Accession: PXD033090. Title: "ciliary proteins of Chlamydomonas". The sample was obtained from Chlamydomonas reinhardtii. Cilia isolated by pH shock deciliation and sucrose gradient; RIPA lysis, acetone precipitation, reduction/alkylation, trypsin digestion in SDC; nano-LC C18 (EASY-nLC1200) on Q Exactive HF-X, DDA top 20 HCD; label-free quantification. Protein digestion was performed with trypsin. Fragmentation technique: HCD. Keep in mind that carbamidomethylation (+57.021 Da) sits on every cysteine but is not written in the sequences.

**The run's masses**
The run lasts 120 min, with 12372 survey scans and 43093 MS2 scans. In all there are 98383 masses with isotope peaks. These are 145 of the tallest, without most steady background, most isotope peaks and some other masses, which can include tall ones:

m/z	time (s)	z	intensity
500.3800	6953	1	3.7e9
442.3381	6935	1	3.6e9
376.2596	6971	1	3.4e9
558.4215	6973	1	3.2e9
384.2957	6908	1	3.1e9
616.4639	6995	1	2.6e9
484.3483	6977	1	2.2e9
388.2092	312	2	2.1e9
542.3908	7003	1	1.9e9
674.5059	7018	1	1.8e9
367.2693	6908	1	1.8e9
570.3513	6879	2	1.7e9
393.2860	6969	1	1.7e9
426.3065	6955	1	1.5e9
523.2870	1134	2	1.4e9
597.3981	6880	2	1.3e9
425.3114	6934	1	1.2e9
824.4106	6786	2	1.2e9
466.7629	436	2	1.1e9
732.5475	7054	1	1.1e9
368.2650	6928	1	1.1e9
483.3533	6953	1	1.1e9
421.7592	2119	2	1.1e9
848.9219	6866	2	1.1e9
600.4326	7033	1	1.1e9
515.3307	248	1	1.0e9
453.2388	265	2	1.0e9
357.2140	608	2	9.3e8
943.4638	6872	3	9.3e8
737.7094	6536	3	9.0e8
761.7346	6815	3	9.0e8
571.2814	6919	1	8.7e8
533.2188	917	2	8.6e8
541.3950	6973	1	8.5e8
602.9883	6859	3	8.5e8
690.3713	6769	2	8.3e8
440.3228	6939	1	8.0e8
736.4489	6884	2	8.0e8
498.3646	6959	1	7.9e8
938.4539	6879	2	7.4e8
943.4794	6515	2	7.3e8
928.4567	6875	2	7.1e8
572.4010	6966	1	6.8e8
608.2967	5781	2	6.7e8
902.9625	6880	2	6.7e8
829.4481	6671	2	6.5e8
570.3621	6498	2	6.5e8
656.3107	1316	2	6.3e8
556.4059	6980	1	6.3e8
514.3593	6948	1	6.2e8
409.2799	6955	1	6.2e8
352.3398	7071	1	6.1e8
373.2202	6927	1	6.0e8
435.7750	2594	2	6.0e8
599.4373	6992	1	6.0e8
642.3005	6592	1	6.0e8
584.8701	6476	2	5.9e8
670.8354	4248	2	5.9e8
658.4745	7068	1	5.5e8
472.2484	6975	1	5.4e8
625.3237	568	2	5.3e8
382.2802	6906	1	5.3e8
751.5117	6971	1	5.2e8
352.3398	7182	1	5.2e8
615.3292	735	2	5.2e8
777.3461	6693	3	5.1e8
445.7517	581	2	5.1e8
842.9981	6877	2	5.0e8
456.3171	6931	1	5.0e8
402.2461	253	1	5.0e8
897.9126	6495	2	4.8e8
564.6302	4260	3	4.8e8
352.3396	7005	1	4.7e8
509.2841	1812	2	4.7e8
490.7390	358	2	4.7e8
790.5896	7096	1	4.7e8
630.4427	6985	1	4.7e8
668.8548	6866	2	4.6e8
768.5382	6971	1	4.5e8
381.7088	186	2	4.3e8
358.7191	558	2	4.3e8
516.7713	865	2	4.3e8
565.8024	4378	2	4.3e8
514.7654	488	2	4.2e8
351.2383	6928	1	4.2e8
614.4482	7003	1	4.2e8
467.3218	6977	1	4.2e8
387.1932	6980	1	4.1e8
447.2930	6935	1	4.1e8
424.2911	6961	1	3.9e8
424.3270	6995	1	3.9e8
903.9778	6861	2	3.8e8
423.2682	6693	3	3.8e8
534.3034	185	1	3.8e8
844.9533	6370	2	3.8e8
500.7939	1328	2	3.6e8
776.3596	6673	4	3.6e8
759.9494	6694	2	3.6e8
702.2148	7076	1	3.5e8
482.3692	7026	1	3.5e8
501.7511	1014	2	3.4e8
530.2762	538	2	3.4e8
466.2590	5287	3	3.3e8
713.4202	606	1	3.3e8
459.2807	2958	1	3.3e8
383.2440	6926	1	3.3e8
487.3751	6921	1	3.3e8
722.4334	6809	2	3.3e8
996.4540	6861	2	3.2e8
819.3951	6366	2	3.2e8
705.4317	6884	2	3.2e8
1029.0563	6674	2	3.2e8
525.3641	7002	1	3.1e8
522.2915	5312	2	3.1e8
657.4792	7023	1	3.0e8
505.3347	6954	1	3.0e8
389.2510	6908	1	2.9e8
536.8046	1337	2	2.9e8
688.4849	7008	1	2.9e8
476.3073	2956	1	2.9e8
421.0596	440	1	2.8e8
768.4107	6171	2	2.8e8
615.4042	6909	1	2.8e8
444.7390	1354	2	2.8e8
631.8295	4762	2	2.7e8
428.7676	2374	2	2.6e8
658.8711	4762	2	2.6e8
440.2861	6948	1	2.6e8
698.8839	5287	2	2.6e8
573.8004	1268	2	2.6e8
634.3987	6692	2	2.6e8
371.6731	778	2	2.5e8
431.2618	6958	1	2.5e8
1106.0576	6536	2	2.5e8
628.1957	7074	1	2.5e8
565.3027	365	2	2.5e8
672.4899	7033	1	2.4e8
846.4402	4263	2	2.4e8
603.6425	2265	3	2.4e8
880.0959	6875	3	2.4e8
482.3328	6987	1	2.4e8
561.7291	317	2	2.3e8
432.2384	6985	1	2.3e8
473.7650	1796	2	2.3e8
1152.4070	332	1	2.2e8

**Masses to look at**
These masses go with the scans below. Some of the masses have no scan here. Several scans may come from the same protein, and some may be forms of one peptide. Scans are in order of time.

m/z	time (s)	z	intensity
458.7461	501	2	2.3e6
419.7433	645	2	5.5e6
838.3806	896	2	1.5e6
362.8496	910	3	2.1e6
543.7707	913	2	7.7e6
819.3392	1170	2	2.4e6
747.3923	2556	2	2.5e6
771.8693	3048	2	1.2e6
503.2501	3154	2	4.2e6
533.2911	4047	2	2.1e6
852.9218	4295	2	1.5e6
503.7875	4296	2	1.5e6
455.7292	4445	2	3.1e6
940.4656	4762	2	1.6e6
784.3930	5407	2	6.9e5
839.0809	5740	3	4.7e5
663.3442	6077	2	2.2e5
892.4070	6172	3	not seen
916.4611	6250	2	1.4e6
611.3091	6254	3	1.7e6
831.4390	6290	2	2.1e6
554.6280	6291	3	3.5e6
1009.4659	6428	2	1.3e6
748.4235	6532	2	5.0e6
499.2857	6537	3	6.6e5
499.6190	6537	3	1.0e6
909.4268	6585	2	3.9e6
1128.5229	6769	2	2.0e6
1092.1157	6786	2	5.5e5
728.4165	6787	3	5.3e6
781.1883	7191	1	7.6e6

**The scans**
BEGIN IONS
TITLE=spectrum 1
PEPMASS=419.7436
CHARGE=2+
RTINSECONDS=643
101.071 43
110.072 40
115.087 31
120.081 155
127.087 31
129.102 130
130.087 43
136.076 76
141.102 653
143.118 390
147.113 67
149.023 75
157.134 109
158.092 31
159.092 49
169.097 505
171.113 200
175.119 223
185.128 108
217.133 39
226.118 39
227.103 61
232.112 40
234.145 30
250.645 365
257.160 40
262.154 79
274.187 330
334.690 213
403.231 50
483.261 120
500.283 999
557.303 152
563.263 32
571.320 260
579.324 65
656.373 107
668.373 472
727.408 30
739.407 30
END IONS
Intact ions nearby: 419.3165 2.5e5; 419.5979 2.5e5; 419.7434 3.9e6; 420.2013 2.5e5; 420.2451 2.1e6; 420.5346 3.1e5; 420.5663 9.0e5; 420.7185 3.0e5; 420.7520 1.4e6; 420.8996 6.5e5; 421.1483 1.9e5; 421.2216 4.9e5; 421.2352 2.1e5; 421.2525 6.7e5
Ion assignments:
  175.119 y1
  274.187 y2
  403.231 y3
  500.283 y4
  250.645 y4 2+
  571.320 y5
  668.373 y6
  334.690 y6 2+
  739.407 y7
  171.113 b2
  158.092 y1-NH3
  257.160 y2-NH3
  483.261 y4-NH3
  143.118 a2
  141.102 internal AP-CO
  169.097 internal AP
  227.103 internal PE
Candidate: VAPAPEVR
Probability: 0.99
From: SRCR domain-containing protein (CHLRE_05g240700v5, A0A2K3DT68)

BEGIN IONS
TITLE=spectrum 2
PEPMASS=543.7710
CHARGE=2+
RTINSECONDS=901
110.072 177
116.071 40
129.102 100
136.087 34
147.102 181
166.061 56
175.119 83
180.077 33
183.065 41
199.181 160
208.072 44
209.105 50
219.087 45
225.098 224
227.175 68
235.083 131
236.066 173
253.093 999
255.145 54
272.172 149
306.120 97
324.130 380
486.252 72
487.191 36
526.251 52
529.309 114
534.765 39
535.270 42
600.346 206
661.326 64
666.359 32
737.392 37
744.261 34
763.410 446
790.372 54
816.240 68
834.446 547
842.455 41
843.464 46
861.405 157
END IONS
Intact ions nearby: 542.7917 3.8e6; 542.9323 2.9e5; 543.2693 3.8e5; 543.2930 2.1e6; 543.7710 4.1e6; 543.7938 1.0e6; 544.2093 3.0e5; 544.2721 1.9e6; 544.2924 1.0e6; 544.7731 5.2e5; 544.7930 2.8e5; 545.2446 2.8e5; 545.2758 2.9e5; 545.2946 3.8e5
Ion assignments:
  116.071 y1
  272.172 y2
  529.309 y5
  600.346 y6
  763.410 y7
  834.446 y8
  486.252 y9 2+
  253.093 b2
  324.130 b3
  487.191 b4
  255.145 y2-NH3
  235.083 b2-H2O
  306.120 b3-H2O
  225.098 a2
  534.765 parent-H2O 2+
  110.072 imm(H)
  535.270 parent-H2O 2+ iso1
Candidate: DHAYASGIRP
Probability: 0.99
From: Uncharacterized protein (CHLRE_08g358561v5, A0A2K3DGA2)

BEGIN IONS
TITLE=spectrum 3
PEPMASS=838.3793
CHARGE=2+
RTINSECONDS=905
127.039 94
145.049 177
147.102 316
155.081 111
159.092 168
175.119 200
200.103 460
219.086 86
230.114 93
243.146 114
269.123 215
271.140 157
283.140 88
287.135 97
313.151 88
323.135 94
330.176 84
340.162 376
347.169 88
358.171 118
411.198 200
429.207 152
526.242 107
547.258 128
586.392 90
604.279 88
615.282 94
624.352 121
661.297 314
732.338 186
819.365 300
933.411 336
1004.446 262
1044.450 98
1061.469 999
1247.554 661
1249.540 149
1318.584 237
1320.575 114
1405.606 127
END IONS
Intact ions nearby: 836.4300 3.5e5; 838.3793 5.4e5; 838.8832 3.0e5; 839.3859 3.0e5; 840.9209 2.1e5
Ion assignments:
  175.119 y1
  547.258 y7
  604.279 y8
  661.297 y9
  732.338 y10
  819.365 y11
  933.411 y12
  1004.446 y13
  1061.469 y14
  1247.554 y15
  1318.584 y16
  1405.606 y17
  200.103 b3
  271.140 b4
  358.171 b5
  429.207 b6
  615.282 b7
  1044.450 y14-NH3
  340.162 b5-H2O
  411.198 b6-H2O
  243.146 a4
  330.176 a5
  230.114 internal AAS
  159.092 imm(W)
Candidate: GAAASAWGANSAGGGGGSGGR
Probability: 0.99
From: SRCR domain-containing protein (CHLRE_05g240700v5, A0A2K3DT68)

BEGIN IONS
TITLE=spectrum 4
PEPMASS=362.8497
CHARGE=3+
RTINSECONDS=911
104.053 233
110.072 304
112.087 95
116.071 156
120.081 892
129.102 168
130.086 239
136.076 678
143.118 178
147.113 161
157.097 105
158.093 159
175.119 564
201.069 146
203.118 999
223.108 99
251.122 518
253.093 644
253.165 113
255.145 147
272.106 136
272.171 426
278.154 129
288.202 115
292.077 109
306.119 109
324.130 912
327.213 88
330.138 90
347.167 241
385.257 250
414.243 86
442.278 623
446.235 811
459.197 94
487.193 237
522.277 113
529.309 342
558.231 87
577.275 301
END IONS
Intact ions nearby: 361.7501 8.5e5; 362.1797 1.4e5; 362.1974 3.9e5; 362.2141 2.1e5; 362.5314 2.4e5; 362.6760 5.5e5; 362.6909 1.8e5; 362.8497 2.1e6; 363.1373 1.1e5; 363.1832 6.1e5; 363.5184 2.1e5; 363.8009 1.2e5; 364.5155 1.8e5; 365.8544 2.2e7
The same neutral mass as scan 2, in a different charge state and at about the same time. The peaks in common include that scan's b2, b3, b4, y1, y2 and y5.
Ion assignments:
  116.071 y1
  272.171 y2
  385.257 y3
  442.278 y4
  529.309 y5
  253.093 b2
  324.130 b3
  487.193 b4
  558.231 b5
  255.145 y2-NH3
  306.119 b3-H2O
  459.197 a4
  327.213 internal GIR
  414.243 internal SGIR
  110.072 imm(H)
  112.087 imm(R-NH3)
  136.076 imm(Y)
Candidate: DHAYASGIRP
Probability: 0.99
From: Uncharacterized protein (CHLRE_08g358561v5, A0A2K3DGA2)

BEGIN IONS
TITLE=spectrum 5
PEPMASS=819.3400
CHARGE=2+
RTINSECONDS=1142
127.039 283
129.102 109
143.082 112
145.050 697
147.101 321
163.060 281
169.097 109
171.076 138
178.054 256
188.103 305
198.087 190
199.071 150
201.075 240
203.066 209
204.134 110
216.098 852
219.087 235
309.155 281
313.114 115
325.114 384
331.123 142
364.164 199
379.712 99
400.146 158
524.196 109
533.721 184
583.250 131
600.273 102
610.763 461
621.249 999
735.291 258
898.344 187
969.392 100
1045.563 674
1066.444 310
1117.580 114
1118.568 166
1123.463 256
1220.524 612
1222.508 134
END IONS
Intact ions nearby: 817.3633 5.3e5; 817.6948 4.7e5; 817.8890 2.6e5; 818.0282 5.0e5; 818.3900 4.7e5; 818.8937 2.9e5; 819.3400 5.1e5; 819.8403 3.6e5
Ion assignments:
  204.134 y2
  364.164 y3
  524.196 y4
  621.249 y5
  735.291 y6
  969.392 y8
  1066.444 y9
  533.721 y9 2+
  1123.463 y10
  1220.524 y11
  610.763 y11 2+
  216.098 b2
  331.123 b3
  129.102 y1-H2O
  198.087 b2-H2O
  199.071 b2-NH3
  313.114 b3-H2O
  400.146 b4-H2O
  188.103 a2
  169.097 internal PA
  203.066 internal DS
  600.273 internal PGPAYN
Candidate: NTDSPGPAYNPCCGK
Probability: 0.99
From: Uncharacterized protein (CHLRE_08g358561v5, A0A2K3DGA2)

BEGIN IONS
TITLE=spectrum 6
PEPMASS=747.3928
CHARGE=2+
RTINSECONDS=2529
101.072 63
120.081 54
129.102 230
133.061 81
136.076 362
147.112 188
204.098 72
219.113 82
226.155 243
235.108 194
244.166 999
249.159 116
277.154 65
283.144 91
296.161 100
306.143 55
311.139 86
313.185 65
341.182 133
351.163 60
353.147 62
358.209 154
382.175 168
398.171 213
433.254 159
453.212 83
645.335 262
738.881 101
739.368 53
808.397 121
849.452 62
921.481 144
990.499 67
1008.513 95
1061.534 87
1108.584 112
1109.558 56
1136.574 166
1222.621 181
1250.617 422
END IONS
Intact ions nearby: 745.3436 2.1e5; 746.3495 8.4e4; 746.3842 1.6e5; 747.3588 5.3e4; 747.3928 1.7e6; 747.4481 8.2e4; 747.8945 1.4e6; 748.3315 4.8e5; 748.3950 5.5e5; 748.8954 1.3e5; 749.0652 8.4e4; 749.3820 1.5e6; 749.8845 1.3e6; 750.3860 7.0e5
Ion assignments:
  147.112 y1
  244.166 y2
  358.209 y3
  849.452 y7
  1061.534 y9
  277.154 b2
  433.254 b3
  645.335 b5
  808.397 b6
  921.481 b7
  1008.513 b8
  1136.574 b9
  1250.617 b10
  129.102 y1-H2O
  226.155 y2-H2O
  341.182 y3-NH3
  990.499 b8-H2O
  249.159 a2
  1108.584 a9
  1222.621 a10
  738.881 parent-NH3 2+
  101.072 imm(Q)
  136.076 imm(Y)
Candidate: YLRPDYLSQNPK
Probability: 0.99
From: Uncharacterized protein (CHLRE_08g358561v5, A0A2K3DGA2)

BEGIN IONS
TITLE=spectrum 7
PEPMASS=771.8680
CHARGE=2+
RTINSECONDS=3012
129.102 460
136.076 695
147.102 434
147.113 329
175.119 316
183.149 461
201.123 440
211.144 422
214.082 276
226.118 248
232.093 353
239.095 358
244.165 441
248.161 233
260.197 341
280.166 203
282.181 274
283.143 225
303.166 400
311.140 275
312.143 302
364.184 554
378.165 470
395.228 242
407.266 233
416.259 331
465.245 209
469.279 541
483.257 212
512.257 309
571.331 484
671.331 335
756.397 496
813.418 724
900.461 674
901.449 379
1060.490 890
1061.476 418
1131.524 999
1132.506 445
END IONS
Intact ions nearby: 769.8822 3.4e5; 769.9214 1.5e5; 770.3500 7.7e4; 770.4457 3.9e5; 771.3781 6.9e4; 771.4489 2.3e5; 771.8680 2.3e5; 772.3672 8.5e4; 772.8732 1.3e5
Ion assignments:
  175.119 y1
  416.259 y3
  756.397 y7
  813.418 y8
  900.461 y9
  1060.490 y10
  1131.524 y11
  671.331 y13 2+
  483.257 b6
  465.245 b6-H2O
  226.118 internal PGA
  282.181 internal PLA
Candidate: GGSPLACSGPGADQLR
Probability: 0.90
From: SRCR domain-containing protein (CHLRE_05g240700v5, A0A2K3DT68)

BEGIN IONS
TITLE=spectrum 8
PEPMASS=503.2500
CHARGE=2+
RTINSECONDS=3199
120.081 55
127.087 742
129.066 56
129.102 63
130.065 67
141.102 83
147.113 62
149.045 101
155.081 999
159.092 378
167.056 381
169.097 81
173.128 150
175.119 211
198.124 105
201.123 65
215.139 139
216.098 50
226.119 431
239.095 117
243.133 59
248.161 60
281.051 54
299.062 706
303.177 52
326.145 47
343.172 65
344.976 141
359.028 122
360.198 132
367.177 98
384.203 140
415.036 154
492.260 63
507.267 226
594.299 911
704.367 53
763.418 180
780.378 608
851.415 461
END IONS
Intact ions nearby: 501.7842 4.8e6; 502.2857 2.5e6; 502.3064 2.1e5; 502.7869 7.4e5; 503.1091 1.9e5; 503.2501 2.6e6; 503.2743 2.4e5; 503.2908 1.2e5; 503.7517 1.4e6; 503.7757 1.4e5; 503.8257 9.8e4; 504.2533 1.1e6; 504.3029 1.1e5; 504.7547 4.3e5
Ion assignments:
  175.119 y1
  303.177 y2
  360.198 y3
  507.267 y4
  594.299 y5
  780.378 y6
  851.415 y7
  155.081 b2
  226.119 b3
  343.172 y3-NH3
  127.087 a2
  198.124 a3
  141.102 internal PA-CO
  169.097 internal PA
  120.081 imm(F)
  159.092 imm(W)
Candidate: GPAWSFGQR
Probability: 0.99
From: Uncharacterized protein (CHLRE_08g358561v5, A0A2K3DGA2)

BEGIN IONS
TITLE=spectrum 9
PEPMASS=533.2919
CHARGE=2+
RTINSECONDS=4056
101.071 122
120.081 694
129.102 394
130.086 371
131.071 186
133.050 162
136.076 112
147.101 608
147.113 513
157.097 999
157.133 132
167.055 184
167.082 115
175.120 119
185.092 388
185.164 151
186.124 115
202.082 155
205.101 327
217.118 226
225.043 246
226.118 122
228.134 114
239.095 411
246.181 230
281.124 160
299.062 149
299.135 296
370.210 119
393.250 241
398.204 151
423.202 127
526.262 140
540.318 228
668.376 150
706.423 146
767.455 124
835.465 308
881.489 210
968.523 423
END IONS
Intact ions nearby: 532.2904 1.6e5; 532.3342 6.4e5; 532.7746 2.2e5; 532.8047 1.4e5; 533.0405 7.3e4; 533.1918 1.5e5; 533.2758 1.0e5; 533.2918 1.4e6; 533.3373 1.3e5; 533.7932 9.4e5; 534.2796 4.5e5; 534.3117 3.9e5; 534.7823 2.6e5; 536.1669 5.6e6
Ion assignments:
  147.113 y1
  246.181 y2
  393.250 y3
  540.318 y4
  668.376 y5
  881.489 y7
  968.523 y8
  185.092 b2
  299.135 b3
  398.204 b4
  526.262 b5
  129.102 y1-H2O
  130.086 y1-NH3
  167.082 b2-H2O
  281.124 b3-H2O
  157.097 a2
  370.210 a4
  202.082 internal SN
  228.134 internal VQ
  423.202 internal QFF
  101.071 imm(Q)
  120.081 imm(F)
Candidate: PSNVQFFVK
Probability: 0.99
From: SRCR domain-containing protein (CHLRE_05g240700v5, A0A2K3DT68)

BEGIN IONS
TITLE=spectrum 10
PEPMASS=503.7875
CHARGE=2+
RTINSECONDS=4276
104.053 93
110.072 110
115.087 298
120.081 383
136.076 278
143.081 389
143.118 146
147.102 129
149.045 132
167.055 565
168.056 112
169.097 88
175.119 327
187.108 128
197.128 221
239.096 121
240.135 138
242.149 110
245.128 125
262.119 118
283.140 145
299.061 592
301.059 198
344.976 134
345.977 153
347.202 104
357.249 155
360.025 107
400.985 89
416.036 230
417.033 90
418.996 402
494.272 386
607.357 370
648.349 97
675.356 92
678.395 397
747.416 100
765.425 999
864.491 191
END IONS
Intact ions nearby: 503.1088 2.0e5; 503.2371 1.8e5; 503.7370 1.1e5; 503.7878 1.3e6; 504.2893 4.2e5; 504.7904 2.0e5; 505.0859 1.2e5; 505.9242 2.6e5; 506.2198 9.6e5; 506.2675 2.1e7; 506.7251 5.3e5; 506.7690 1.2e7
Ion assignments:
  175.119 y1
  347.202 y3
  494.272 y4
  607.357 y5
  678.395 y6
  765.425 y7
  864.491 y8
  143.081 b2
  242.149 b3
  747.416 y7-H2O
  115.087 a2
  169.097 internal VS-H2O
  187.108 internal VS
  120.081 imm(F)
Candidate: AAVSALFTAR
Probability: 0.99
From: SRCR domain-containing protein (CHLRE_05g240700v5, A0A2K3DT68)

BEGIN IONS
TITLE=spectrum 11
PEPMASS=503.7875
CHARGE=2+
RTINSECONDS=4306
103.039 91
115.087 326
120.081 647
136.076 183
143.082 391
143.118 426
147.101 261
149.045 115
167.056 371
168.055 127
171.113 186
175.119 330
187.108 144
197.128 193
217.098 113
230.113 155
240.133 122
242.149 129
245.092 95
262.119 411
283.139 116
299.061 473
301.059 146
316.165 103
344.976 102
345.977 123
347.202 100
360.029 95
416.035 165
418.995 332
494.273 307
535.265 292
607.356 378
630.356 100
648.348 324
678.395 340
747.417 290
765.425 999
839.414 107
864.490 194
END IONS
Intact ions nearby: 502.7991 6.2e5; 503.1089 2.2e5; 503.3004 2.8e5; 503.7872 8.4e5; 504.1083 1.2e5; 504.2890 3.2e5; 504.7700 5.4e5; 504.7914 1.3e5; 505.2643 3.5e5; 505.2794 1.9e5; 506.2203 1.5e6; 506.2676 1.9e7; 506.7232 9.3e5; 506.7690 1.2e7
The same precursor as scan 10. Shared peaks include that scan's b3, y1, y3, y4, y5, y6, y7 and y8.
Ion assignments:
  175.119 y1
  347.202 y3
  494.273 y4
  607.356 y5
  678.395 y6
  765.425 y7
  864.490 y8
  143.082 b2
  242.149 b3
  747.417 y7-H2O
  115.087 a2
  143.118 internal AV-CO
  171.113 internal AV
  187.108 internal VS
  120.081 imm(F)
Candidate: AAVSALFTAR
Probability: 0.99
From: SRCR domain-containing protein (CHLRE_05g240700v5, A0A2K3DT68)

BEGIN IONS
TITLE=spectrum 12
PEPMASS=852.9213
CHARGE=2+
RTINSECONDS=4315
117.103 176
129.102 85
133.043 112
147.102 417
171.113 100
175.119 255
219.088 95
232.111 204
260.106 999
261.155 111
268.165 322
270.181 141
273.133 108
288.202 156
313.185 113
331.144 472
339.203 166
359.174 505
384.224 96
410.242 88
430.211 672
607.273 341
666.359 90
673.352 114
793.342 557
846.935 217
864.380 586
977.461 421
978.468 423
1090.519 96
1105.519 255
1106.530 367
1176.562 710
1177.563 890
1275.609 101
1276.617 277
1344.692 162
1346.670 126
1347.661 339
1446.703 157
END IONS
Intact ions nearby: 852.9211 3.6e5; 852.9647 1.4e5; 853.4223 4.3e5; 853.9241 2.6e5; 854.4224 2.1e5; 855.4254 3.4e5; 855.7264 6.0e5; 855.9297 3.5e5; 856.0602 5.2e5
Ion assignments:
  175.119 y1
  607.273 y7
  793.342 y9
  864.380 y10
  977.461 y11
  1105.519 y12
  1176.562 y13
  1346.670 y15
  260.106 b2
  359.174 b3
  430.211 b4
  232.111 a2
  171.113 internal VA
  270.181 internal VAV
  313.185 internal AQL
  331.144 internal CVA
  384.224 internal AQLA
  133.043 imm(C(cam))
  978.468 y11 iso1
  1177.563 y13 iso1
Candidate: VCVAVAQLAGEGGSGSSR
Probability: 0.99
From: SRCR domain-containing protein (CHLRE_05g240700v5, A0A2K3DT68)

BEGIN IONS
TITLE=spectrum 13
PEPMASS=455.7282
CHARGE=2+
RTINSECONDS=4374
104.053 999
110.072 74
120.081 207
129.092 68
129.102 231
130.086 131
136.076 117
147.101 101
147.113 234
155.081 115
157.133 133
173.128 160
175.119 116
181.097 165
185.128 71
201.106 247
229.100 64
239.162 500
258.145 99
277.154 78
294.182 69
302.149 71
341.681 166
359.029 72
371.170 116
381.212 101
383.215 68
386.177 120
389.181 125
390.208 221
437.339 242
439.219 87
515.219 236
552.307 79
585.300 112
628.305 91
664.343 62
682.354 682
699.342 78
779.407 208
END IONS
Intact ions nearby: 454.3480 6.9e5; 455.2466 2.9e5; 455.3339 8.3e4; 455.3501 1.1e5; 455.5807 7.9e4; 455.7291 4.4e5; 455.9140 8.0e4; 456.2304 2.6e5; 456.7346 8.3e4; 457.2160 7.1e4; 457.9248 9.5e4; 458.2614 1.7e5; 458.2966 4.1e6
Ion assignments:
  147.113 y1
  294.182 y2
  381.212 y3
  585.300 y5
  682.354 y6
  341.681 y6 2+
  779.407 y7
  390.208 y7 2+
  229.100 b2
  129.102 y1-H2O
  130.086 y1-NH3
  277.154 y2-NH3
  664.343 y6-H2O
  201.106 a2
  155.081 internal PG
  302.149 internal PGF
  389.181 internal PGFS
  104.053 imm(M)
  120.081 imm(F)
Candidate: MPPGFSFK
Probability: 0.99
From: Uncharacterized protein (CHLRE_08g358561v5, A0A2K3DGA2)

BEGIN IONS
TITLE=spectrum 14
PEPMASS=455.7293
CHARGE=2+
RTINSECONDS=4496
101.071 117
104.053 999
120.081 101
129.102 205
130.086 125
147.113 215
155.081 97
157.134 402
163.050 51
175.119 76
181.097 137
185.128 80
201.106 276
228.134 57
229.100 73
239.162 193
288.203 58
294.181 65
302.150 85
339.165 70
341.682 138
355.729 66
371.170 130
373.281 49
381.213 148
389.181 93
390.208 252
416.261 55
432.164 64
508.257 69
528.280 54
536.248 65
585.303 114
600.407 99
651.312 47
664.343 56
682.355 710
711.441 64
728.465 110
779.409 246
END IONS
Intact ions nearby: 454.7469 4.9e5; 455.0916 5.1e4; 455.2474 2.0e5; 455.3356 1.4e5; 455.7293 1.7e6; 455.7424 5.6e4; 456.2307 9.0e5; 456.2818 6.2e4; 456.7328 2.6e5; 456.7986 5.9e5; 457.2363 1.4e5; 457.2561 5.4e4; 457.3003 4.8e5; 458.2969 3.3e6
The same precursor as scan 13, but 2 min later. Recurring here: that scan's y1, y2, y3, y5, y6, y6 2+, y7 and y7 2+.
Ion assignments:
  147.113 y1
  294.181 y2
  381.213 y3
  528.280 y4
  585.303 y5
  682.355 y6
  341.682 y6 2+
  779.409 y7
  390.208 y7 2+
  229.100 b2
  129.102 y1-H2O
  130.086 y1-NH3
  664.343 y6-H2O
  201.106 a2
  155.081 internal PG
  302.150 internal PGF
  389.181 internal PGFS
  536.248 internal PGFSF
  104.053 imm(M)
  120.081 imm(F)
Candidate: MPPGFSFK
Probability: 0.99
From: Uncharacterized protein (CHLRE_08g358561v5, A0A2K3DGA2)

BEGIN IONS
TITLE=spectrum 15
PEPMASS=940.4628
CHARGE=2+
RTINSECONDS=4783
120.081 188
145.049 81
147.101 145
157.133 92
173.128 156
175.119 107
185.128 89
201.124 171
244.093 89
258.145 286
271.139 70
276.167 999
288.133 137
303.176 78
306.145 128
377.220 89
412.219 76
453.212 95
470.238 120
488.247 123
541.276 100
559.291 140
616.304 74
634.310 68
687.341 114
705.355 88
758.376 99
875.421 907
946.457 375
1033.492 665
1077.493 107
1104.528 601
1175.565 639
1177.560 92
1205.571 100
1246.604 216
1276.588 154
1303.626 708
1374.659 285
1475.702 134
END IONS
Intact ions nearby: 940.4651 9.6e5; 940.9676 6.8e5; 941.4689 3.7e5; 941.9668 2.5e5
Ion assignments:
  175.119 y1
  276.167 y2
  875.421 y9
  946.457 y10
  1033.492 y11
  1104.528 y12
  1175.565 y13
  1246.604 y14
  1303.626 y15
  1374.659 y16
  1475.702 y17
  201.124 b2
  258.145 b3
  705.355 b8
  488.247 b5-H2O
  559.291 b6-H2O
  616.304 b7-H2O
  687.341 b8-H2O
  758.376 b9-H2O
  173.128 a2
  271.139 internal AGAA
  288.133 internal GFT-H2O
  306.145 internal GFT
  120.081 imm(F)
Candidate: SLGFTAGAAASAPASAASDTR
Probability: 0.99
From: SRCR domain-containing protein (CHLRE_05g240700v5, A0A2K3DT68)

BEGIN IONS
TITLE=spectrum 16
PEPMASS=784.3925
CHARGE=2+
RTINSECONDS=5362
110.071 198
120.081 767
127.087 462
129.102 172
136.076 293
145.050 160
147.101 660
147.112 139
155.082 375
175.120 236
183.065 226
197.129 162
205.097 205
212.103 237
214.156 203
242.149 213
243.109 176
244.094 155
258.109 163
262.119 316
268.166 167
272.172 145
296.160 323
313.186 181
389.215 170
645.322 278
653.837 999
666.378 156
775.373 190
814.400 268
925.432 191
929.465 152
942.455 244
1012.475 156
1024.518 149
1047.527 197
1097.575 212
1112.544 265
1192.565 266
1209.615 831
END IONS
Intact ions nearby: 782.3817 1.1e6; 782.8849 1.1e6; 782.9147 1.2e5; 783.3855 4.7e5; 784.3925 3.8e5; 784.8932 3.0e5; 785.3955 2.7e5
Ion assignments:
  814.400 y6
  942.455 y7
  1209.615 y10
  653.837 y11 2+
  205.097 b2
  262.119 b3
  1024.518 b10
  243.109 y2-H2O
  244.094 y2-NH3
  925.432 y7-NH3
  645.322 b12-H2O 2+
  127.087 internal GP-CO
  155.082 internal GP
  212.103 internal GGP
  214.156 internal LQ-CO
  242.149 internal LQ
  268.166 internal PGL
  120.081 imm(F)
Candidate: FGGPPGLQNRPWQN
Probability: 0.99
From: Uncharacterized protein (CHLRE_08g358561v5, A0A2K3DGA2)

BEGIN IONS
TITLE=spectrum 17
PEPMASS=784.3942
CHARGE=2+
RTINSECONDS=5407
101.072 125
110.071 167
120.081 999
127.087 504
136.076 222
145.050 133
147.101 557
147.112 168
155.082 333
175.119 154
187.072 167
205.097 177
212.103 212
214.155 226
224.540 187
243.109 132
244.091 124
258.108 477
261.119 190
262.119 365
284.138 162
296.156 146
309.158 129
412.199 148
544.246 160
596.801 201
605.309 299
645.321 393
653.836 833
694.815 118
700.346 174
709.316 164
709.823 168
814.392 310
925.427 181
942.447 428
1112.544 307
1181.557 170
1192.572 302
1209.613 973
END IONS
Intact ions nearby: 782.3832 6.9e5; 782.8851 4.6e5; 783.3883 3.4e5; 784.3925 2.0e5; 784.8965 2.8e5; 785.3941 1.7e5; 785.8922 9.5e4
Same precursor as scan 16. Recurring here: scan 16's b2, b3, y6, y7, y10 and y11 2+.
Ion assignments:
  261.119 y2
  544.246 y4
  700.346 y5
  814.392 y6
  942.447 y7
  1112.544 y9
  1209.613 y10
  605.309 y10 2+
  653.836 y11 2+
  205.097 b2
  262.119 b3
  243.109 y2-H2O
  244.091 y2-NH3
  925.427 y7-NH3
  1192.572 y10-NH3
  596.801 y10-NH3 2+
  645.321 b12-H2O 2+
  127.087 internal GP-CO
  155.082 internal GP
  212.103 internal GGP
  284.138 internal PW
  309.158 internal GGPP
  412.199 internal PWQ
  101.072 imm(Q)
  120.081 imm(F)
Candidate: FGGPPGLQNRPWQN
Probability: 0.99
From: Uncharacterized protein (CHLRE_08g358561v5, A0A2K3DGA2)

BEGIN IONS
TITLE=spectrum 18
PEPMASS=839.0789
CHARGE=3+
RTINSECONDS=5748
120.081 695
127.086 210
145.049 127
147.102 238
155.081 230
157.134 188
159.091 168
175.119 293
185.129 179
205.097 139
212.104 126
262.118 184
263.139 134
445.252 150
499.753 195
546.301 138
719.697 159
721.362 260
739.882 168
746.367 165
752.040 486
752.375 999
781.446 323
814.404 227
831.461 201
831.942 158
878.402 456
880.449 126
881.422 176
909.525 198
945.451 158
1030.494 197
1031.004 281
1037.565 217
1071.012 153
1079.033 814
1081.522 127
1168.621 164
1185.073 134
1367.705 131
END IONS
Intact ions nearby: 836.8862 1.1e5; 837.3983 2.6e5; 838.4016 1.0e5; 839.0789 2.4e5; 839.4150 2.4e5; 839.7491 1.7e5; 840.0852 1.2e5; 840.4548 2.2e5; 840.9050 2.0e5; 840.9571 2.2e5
Relative to scan 17, this peptide measures about 947.44 Da heavier. Recurring here: that scan's b2 and b3. Shifted by that mass, divided by the ion's charge: scan 17's y10 2+ to 1079.033 (y19 2+ here).
Ion assignments:
  175.119 y1
  721.362 y6
  881.422 y15 2+
  945.451 y16 2+
  1079.033 y19 2+
  752.040 y20 3+
  205.097 b2
  262.118 b3
  212.104 internal GGP
  120.081 imm(F)
  159.091 imm(W)
  752.375 y20 3+ iso1
Candidate: FGGPPGLQNRPWQNSSAPYTGQR
Probability: 0.90
From: Uncharacterized protein (CHLRE_08g358561v5, A0A2K3DGA2)

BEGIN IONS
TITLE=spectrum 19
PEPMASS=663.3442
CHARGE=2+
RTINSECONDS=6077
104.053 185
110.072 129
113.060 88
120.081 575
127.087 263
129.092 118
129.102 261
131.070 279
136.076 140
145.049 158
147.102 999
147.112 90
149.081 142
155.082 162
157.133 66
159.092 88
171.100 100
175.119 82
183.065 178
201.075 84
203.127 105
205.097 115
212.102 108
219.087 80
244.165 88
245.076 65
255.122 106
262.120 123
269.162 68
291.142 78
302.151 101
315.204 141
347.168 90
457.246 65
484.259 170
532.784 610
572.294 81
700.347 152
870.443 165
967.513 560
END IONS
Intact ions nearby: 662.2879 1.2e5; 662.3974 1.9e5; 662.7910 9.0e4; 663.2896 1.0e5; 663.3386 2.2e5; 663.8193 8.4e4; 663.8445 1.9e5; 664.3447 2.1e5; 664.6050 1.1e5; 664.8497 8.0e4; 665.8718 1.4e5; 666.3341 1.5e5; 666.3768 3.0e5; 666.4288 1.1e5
Compared with scan 16, this peptide measures about 242.10 Da lighter. Recurring here: that scan's b2 and b3. Shifted by that mass, divided by the ion's charge: that scan's y6 to 572.294 (y4 here), y7 to 700.347 (y5 here), y10 to 967.513 (y8 here), y11 2+ to 532.784 (y9 2+ here).
Ion assignments:
  302.151 y2
  572.294 y4
  700.347 y5
  870.443 y7
  967.513 y8
  484.259 y8 2+
  532.784 y9 2+
  205.097 b2
  262.120 b3
  212.102 internal GGP
  120.081 imm(F)
  159.092 imm(W)
Candidate: FGGPPGLQNRPW
Probability: 0.99
From: Uncharacterized protein (CHLRE_08g358561v5, A0A2K3DGA2)

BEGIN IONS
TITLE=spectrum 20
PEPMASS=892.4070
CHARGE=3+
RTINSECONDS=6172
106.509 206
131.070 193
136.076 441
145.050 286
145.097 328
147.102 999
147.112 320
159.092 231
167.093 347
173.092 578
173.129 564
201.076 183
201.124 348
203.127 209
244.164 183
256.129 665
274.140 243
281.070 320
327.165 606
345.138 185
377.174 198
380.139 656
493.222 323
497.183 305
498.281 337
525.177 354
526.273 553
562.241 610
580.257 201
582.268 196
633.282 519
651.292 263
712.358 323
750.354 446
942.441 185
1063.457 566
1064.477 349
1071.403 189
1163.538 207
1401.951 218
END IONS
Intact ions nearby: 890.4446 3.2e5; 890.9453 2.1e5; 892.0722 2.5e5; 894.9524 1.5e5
Ion assignments: no ion series assigned
Candidate: unassigned

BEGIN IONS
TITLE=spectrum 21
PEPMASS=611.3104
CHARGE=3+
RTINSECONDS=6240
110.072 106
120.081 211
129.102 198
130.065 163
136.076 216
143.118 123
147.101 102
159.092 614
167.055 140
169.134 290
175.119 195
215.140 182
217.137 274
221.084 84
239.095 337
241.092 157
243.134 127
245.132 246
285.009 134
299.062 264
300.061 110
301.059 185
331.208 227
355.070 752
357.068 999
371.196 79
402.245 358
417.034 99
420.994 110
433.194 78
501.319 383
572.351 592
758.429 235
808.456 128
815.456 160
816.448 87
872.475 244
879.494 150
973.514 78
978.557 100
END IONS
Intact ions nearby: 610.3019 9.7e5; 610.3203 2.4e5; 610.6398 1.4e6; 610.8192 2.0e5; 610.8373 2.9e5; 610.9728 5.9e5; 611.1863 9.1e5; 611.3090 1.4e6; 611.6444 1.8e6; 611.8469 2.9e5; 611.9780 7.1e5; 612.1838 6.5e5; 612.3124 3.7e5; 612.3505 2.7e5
Ion assignments:
  175.119 y1
  331.208 y3
  402.245 y4
  501.319 y5
  572.351 y6
  758.429 y7
  815.456 y8
  872.475 y9
  973.514 y10
  243.134 b2
  371.196 b3
  215.140 a2
  159.092 imm(W)
Candidate: LEQCSVAATGGWAVAGVR
Probability: 0.99
From: SRCR domain-containing protein (CHLRE_05g240700v5, A0A2K3DT68)

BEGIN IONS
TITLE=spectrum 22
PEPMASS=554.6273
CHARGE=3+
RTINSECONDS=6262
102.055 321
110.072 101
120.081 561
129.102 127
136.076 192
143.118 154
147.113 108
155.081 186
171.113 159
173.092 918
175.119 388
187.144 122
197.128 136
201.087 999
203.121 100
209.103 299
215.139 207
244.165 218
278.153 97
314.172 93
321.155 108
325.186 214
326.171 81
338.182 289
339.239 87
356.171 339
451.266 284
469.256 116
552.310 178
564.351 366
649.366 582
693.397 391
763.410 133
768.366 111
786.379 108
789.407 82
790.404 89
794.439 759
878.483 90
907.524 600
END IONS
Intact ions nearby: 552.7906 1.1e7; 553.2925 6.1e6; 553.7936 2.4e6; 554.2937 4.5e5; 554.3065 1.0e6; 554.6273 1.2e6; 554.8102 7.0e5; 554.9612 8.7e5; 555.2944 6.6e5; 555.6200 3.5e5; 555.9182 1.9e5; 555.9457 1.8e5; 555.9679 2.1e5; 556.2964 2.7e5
Ion assignments:
  175.119 y1
  338.182 y2
  451.266 y3
  552.310 y4
  649.366 y5
  325.186 y5 2+
  763.410 y6
  209.103 b2
  356.171 b3
  469.256 b4
  786.379 b7
  321.155 y2-NH3
  768.366 b7-H2O
  102.055 imm(E)
  110.072 imm(H)
  120.081 imm(F)
  136.076 imm(Y)
Candidate: AHFITSELNPTLYR
Probability: 0.99
From: SRCR domain-containing protein (CHLRE_05g240700v5, A0A2K3DT68)

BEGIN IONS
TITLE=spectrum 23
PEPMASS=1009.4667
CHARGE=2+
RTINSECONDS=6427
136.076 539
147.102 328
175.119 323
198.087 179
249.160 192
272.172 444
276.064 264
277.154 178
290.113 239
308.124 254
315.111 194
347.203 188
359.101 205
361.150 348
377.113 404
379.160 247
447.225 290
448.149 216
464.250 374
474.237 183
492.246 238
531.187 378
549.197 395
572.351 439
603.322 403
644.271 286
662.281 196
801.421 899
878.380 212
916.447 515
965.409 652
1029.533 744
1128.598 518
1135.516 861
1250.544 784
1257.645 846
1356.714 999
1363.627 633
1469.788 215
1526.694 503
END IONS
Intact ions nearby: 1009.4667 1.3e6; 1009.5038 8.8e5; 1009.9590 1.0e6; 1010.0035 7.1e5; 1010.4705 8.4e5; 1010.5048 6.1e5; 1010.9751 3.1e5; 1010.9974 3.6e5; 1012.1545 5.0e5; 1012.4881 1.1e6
Ion assignments:
  175.119 y1
  347.203 y3
  603.322 y6
  878.380 y8
  965.409 y9
  1135.516 y11
  1250.544 y12
  1363.627 y13
  1526.694 y14
  308.124 b3
  379.160 b4
  492.246 b5
  290.113 b3-H2O
  361.150 b4-H2O
  474.237 b5-H2O
  464.250 a5
  249.160 internal LY-CO
  276.064 internal CD
  277.154 internal LY
  136.076 imm(Y)
Candidate: YGSALYLDGLSCDNAAATR
Probability: 0.99
From: SRCR domain-containing protein (CHLRE_05g240700v5, A0A2K3DT68)

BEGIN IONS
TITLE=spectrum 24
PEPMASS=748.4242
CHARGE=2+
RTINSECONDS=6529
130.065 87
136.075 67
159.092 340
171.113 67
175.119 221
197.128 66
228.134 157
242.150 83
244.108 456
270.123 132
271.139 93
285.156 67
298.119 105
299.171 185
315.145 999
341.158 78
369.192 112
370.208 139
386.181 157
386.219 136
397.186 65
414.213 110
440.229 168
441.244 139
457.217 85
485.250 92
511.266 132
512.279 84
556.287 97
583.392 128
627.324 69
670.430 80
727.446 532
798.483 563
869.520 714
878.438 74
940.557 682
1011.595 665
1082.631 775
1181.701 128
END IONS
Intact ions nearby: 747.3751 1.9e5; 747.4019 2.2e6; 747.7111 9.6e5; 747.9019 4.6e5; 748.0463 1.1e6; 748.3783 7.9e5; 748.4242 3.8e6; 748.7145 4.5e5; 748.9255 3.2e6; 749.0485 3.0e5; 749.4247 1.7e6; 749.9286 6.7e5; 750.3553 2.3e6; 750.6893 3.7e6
Ion assignments:
  175.119 y1
  583.392 y5
  670.430 y6
  727.446 y7
  798.483 y8
  869.520 y9
  940.557 y10
  1011.595 y11
  1082.631 y12
  1181.701 y13
  244.108 b2
  315.145 b3
  414.213 b4
  485.250 b5
  556.287 b6
  627.324 b7
  386.219 a4
  171.113 internal AV
  197.128 internal PV
  228.134 internal GAV
  242.150 internal AVA
  271.139 internal AAAG
  285.156 internal AAAA
  299.171 internal GAVA
  159.092 imm(W)
Candidate: WGAVAAAAAGSPVVLR
Probability: 0.99
From: SRCR domain-containing protein (CHLRE_05g240700v5, A0A2K3DT68)

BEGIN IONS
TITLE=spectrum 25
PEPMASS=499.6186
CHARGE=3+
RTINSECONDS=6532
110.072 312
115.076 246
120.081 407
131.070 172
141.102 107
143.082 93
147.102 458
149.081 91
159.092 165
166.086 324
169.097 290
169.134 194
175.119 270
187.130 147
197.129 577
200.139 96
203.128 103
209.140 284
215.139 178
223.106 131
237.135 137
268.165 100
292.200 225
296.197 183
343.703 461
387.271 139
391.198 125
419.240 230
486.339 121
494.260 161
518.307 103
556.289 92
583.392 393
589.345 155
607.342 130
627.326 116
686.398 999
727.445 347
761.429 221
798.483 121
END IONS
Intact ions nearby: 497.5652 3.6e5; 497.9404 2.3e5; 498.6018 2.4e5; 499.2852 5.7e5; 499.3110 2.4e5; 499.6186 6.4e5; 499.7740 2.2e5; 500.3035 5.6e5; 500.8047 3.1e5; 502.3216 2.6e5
Ion assignments:
  175.119 y1
  387.271 y3
  486.339 y4
  583.392 y5
  292.200 y5 2+
  727.445 y7
  798.483 y8
  556.289 b6
  627.326 b7
  296.197 internal PVV
  159.092 imm(W)
Candidate: WGAVAAAAAGSPVVLR picked at isotope +1
Probability: 0.99
From: SRCR domain-containing protein (CHLRE_05g240700v5, A0A2K3DT68)

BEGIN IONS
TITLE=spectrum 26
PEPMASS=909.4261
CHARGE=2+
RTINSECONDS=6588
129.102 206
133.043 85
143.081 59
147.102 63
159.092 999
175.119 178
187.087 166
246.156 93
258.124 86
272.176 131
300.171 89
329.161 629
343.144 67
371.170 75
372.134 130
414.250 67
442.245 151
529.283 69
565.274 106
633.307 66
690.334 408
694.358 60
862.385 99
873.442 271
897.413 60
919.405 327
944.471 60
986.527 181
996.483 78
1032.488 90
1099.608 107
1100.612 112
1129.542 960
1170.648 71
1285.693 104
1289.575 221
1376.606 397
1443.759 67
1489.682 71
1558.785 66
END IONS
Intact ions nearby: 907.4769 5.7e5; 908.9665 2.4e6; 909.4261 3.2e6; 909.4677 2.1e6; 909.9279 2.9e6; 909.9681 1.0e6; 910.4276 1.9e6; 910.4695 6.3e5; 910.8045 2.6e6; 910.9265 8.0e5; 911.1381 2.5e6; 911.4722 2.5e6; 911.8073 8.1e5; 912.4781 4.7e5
Ion assignments:
  175.119 y1
  690.334 y7
  862.385 y9
  919.405 y10
  1032.488 y11
  1129.542 y12
  565.274 y12 2+
  1289.575 y13
  1376.606 y14
  1489.682 y15
  143.081 b2
  329.161 b3
  442.245 b4
  414.250 a4
  258.124 internal AW
  272.176 internal WL-CO
  300.171 internal WL
  133.043 imm(C(cam))
  159.092 imm(W)
Candidate: AAWLSCPLGGDGGGACLR
Probability: 0.99
From: SRCR domain-containing protein (CHLRE_05g240700v5, A0A2K3DT68)

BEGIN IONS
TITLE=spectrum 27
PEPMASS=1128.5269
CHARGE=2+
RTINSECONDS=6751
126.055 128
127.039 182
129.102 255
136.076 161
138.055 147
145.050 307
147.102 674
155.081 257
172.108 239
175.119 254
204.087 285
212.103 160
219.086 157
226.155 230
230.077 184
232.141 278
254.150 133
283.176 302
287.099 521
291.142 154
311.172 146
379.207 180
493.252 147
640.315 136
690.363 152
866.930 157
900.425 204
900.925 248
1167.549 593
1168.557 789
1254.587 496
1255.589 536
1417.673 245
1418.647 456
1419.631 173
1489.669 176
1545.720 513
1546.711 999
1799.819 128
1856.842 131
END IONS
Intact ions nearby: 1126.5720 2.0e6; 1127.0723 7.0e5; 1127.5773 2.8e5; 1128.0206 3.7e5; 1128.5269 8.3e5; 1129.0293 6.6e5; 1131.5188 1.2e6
Ion assignments:
  175.119 y1
  232.141 y2
  379.207 y3
  493.252 y4
  640.315 y5
  1168.557 y10
  1255.589 y11
  1418.647 y12
  1489.669 y13
  1546.711 y14
  1799.819 y17
  900.425 y17 2+
  1856.842 y18
  230.077 b2
  287.099 b3
  1167.549 b13-H2O
  155.081 internal GP
  212.103 internal GPG
  254.150 internal PGV
  311.172 internal GPGV
  136.076 imm(Y)
  900.925 y17 2+ iso1
Candidate: DNGLGPGVGAYSPN(deam)TNTFNFGR
Probability: 0.40
Lower-ranked matches: DNGLGPGVGAYSPNTN(deam)TFNFGR - 0.30
From: Uncharacterized protein (CHLRE_08g358561v5, A0A2K3DGA2), if the peptide is right

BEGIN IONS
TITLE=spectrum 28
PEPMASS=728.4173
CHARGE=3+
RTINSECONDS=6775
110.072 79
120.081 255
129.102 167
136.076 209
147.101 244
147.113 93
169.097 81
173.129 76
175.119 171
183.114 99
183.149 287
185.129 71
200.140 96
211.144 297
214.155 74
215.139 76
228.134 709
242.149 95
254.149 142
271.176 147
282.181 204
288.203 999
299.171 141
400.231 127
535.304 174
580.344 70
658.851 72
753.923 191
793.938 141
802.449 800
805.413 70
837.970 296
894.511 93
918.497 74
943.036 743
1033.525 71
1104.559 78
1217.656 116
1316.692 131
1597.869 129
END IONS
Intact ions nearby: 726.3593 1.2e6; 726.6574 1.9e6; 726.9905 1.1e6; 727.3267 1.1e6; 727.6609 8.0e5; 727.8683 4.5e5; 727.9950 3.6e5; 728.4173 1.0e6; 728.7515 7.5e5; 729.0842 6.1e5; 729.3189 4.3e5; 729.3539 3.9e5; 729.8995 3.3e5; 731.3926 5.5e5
Ion assignments:
  175.119 y1
  288.203 y2
  753.923 y15 2+
  802.449 y16 2+
  837.970 y17 2+
  894.511 y18 2+
  943.036 y19 2+
  228.134 b3
  299.171 b4
  580.344 b7
  271.176 y2-NH3
  793.938 y16-NH3 2+
  200.140 a3
  169.097 internal AP
  183.149 internal PL-CO
  185.129 internal LA
  211.144 internal PL
  242.149 internal GLA
  282.181 internal LAP
Candidate: GGLAPLAPPAGGSLRPTPLGDLR
Probability: 0.90
From: SRCR domain-containing protein (CHLRE_05g240700v5, A0A2K3DT68)

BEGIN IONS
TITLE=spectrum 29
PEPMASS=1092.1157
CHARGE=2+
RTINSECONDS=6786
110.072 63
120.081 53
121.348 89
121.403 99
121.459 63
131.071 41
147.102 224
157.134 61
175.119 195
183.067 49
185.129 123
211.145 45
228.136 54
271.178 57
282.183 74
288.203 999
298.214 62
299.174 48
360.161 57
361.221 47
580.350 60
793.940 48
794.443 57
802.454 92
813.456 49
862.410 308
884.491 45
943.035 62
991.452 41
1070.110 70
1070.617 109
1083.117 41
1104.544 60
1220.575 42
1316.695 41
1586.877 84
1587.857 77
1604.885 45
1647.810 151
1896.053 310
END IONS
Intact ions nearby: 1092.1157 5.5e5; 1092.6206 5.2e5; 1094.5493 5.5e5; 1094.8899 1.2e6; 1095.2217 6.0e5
Same neutral mass as scan 28, at another charge and at about the same time. The peaks in common include scan 28's b3, b4, b7, y1, y2, y16 2+ and y19 2+.
Ion assignments:
  175.119 y1
  288.203 y2
  802.454 y16 2+
  943.035 y19 2+
  228.136 b3
  299.174 b4
  580.350 b7
  1896.053 b21
  271.178 y2-NH3
  1586.877 y16-NH3
  793.940 y16-NH3 2+
  884.491 b11-H2O
  1083.117 parent-H2O 2+
  157.134 internal LA-CO
  185.129 internal LA
  211.145 internal PL
  282.183 internal LAP
  794.443 y16-NH3 2+ iso1
Candidate: GGLAPLAPPAGGSLRPTPLGDLR
Probability: 0.60
From: SRCR domain-containing protein (CHLRE_05g240700v5, A0A2K3DT68), if the peptide is right

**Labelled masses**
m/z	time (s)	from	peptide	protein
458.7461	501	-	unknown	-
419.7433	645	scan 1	VAPAPEVR	SRCR domain-containing protein (A0A2K3DT68)
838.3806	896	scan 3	GAAASAWGANSAGGGGGSGGR	SRCR domain-containing protein (A0A2K3DT68)
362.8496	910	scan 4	DHAYASGIRP	Uncharacterized protein (A0A2K3DGA2)
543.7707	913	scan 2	DHAYASGIRP	Uncharacterized protein (A0A2K3DGA2)
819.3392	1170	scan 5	NTDSPGPAYNPCCGK	Uncharacterized protein (A0A2K3DGA2)
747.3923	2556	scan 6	YLRPDYLSQNPK	Uncharacterized protein (A0A2K3DGA2)
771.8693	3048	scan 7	GGSPLACSGPGADQLR	SRCR domain-containing protein (A0A2K3DT68)
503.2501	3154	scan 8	GPAWSFGQR	Uncharacterized protein (A0A2K3DGA2)
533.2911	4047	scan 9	PSNVQFFVK	SRCR domain-containing protein (A0A2K3DT68)
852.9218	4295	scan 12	VCVAVAQLAGEGGSGSSR	SRCR domain-containing protein (A0A2K3DT68)
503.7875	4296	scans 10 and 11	AAVSALFTAR	SRCR domain-containing protein (A0A2K3DT68)
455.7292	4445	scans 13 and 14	MPPGFSFK	Uncharacterized protein (A0A2K3DGA2)
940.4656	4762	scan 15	SLGFTAGAAASAPASAASDTR	SRCR domain-containing protein (A0A2K3DT68)
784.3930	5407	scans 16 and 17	FGGPPGLQNRPWQN	Uncharacterized protein (A0A2K3DGA2)
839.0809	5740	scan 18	FGGPPGLQNRPWQNSSAPYTGQR	Uncharacterized protein (A0A2K3DGA2)
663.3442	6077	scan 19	FGGPPGLQNRPW	Uncharacterized protein (A0A2K3DGA2)
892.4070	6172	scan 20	unknown	-
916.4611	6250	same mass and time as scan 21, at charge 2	LEQCSVAATGGWAVAGVR	SRCR domain-containing protein (A0A2K3DT68)
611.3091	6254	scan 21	LEQCSVAATGGWAVAGVR	SRCR domain-containing protein (A0A2K3DT68)
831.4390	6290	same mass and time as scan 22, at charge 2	AHFITSELNPTLYR	SRCR domain-containing protein (A0A2K3DT68)
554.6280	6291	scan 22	AHFITSELNPTLYR	SRCR domain-containing protein (A0A2K3DT68)
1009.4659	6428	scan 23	YGSALYLDGLSCDNAAATR	SRCR domain-containing protein (A0A2K3DT68)
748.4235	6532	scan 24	WGAVAAAAAGSPVVLR	SRCR domain-containing protein (A0A2K3DT68)
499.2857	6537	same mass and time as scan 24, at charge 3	WGAVAAAAAGSPVVLR	SRCR domain-containing protein (A0A2K3DT68)
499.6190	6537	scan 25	WGAVAAAAAGSPVVLR picked at isotope +1	SRCR domain-containing protein (A0A2K3DT68)
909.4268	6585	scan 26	AAWLSCPLGGDGGGACLR	SRCR domain-containing protein (A0A2K3DT68)
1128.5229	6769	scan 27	DNGLGPGVGAYSPN(deam)TNTFNFGR (only a guess)	Uncharacterized protein (A0A2K3DGA2), if the peptide is right
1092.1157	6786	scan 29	GGLAPLAPPAGGSLRPTPLGDLR (uncertain)	SRCR domain-containing protein (A0A2K3DT68), if the peptide is right
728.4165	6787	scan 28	GGLAPLAPPAGGSLRPTPLGDLR	SRCR domain-containing protein (A0A2K3DT68)
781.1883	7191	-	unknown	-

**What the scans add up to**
- Scans 1, 3, 7, 9, 10, 11, 12, 15, 21, 22, 23, 24, 25, 26 and 28: 13 peptides of SRCR domain-containing protein (CHLRE_05g240700v5, A0A2K3DT68). These scans cover residues 567-575, 593-610, 809-822, 1147-1172, 1229-1286, 1354-1369, 1448-1465, 1522-1542, 1561-1568 and 1689-1711 of its 1803 residues. Scan 29 may belong here too.
- Scans 2, 4, 5, 6, 8, 13, 14, 16, 17, 18 and 19: 8 peptides of Uncharacterized protein (CHLRE_08g358561v5, A0A2K3DGA2). These scans cover residues 52-95, 153-160, 168-182 and 244-253 of its 253 residues. Scan 27 may belong here too.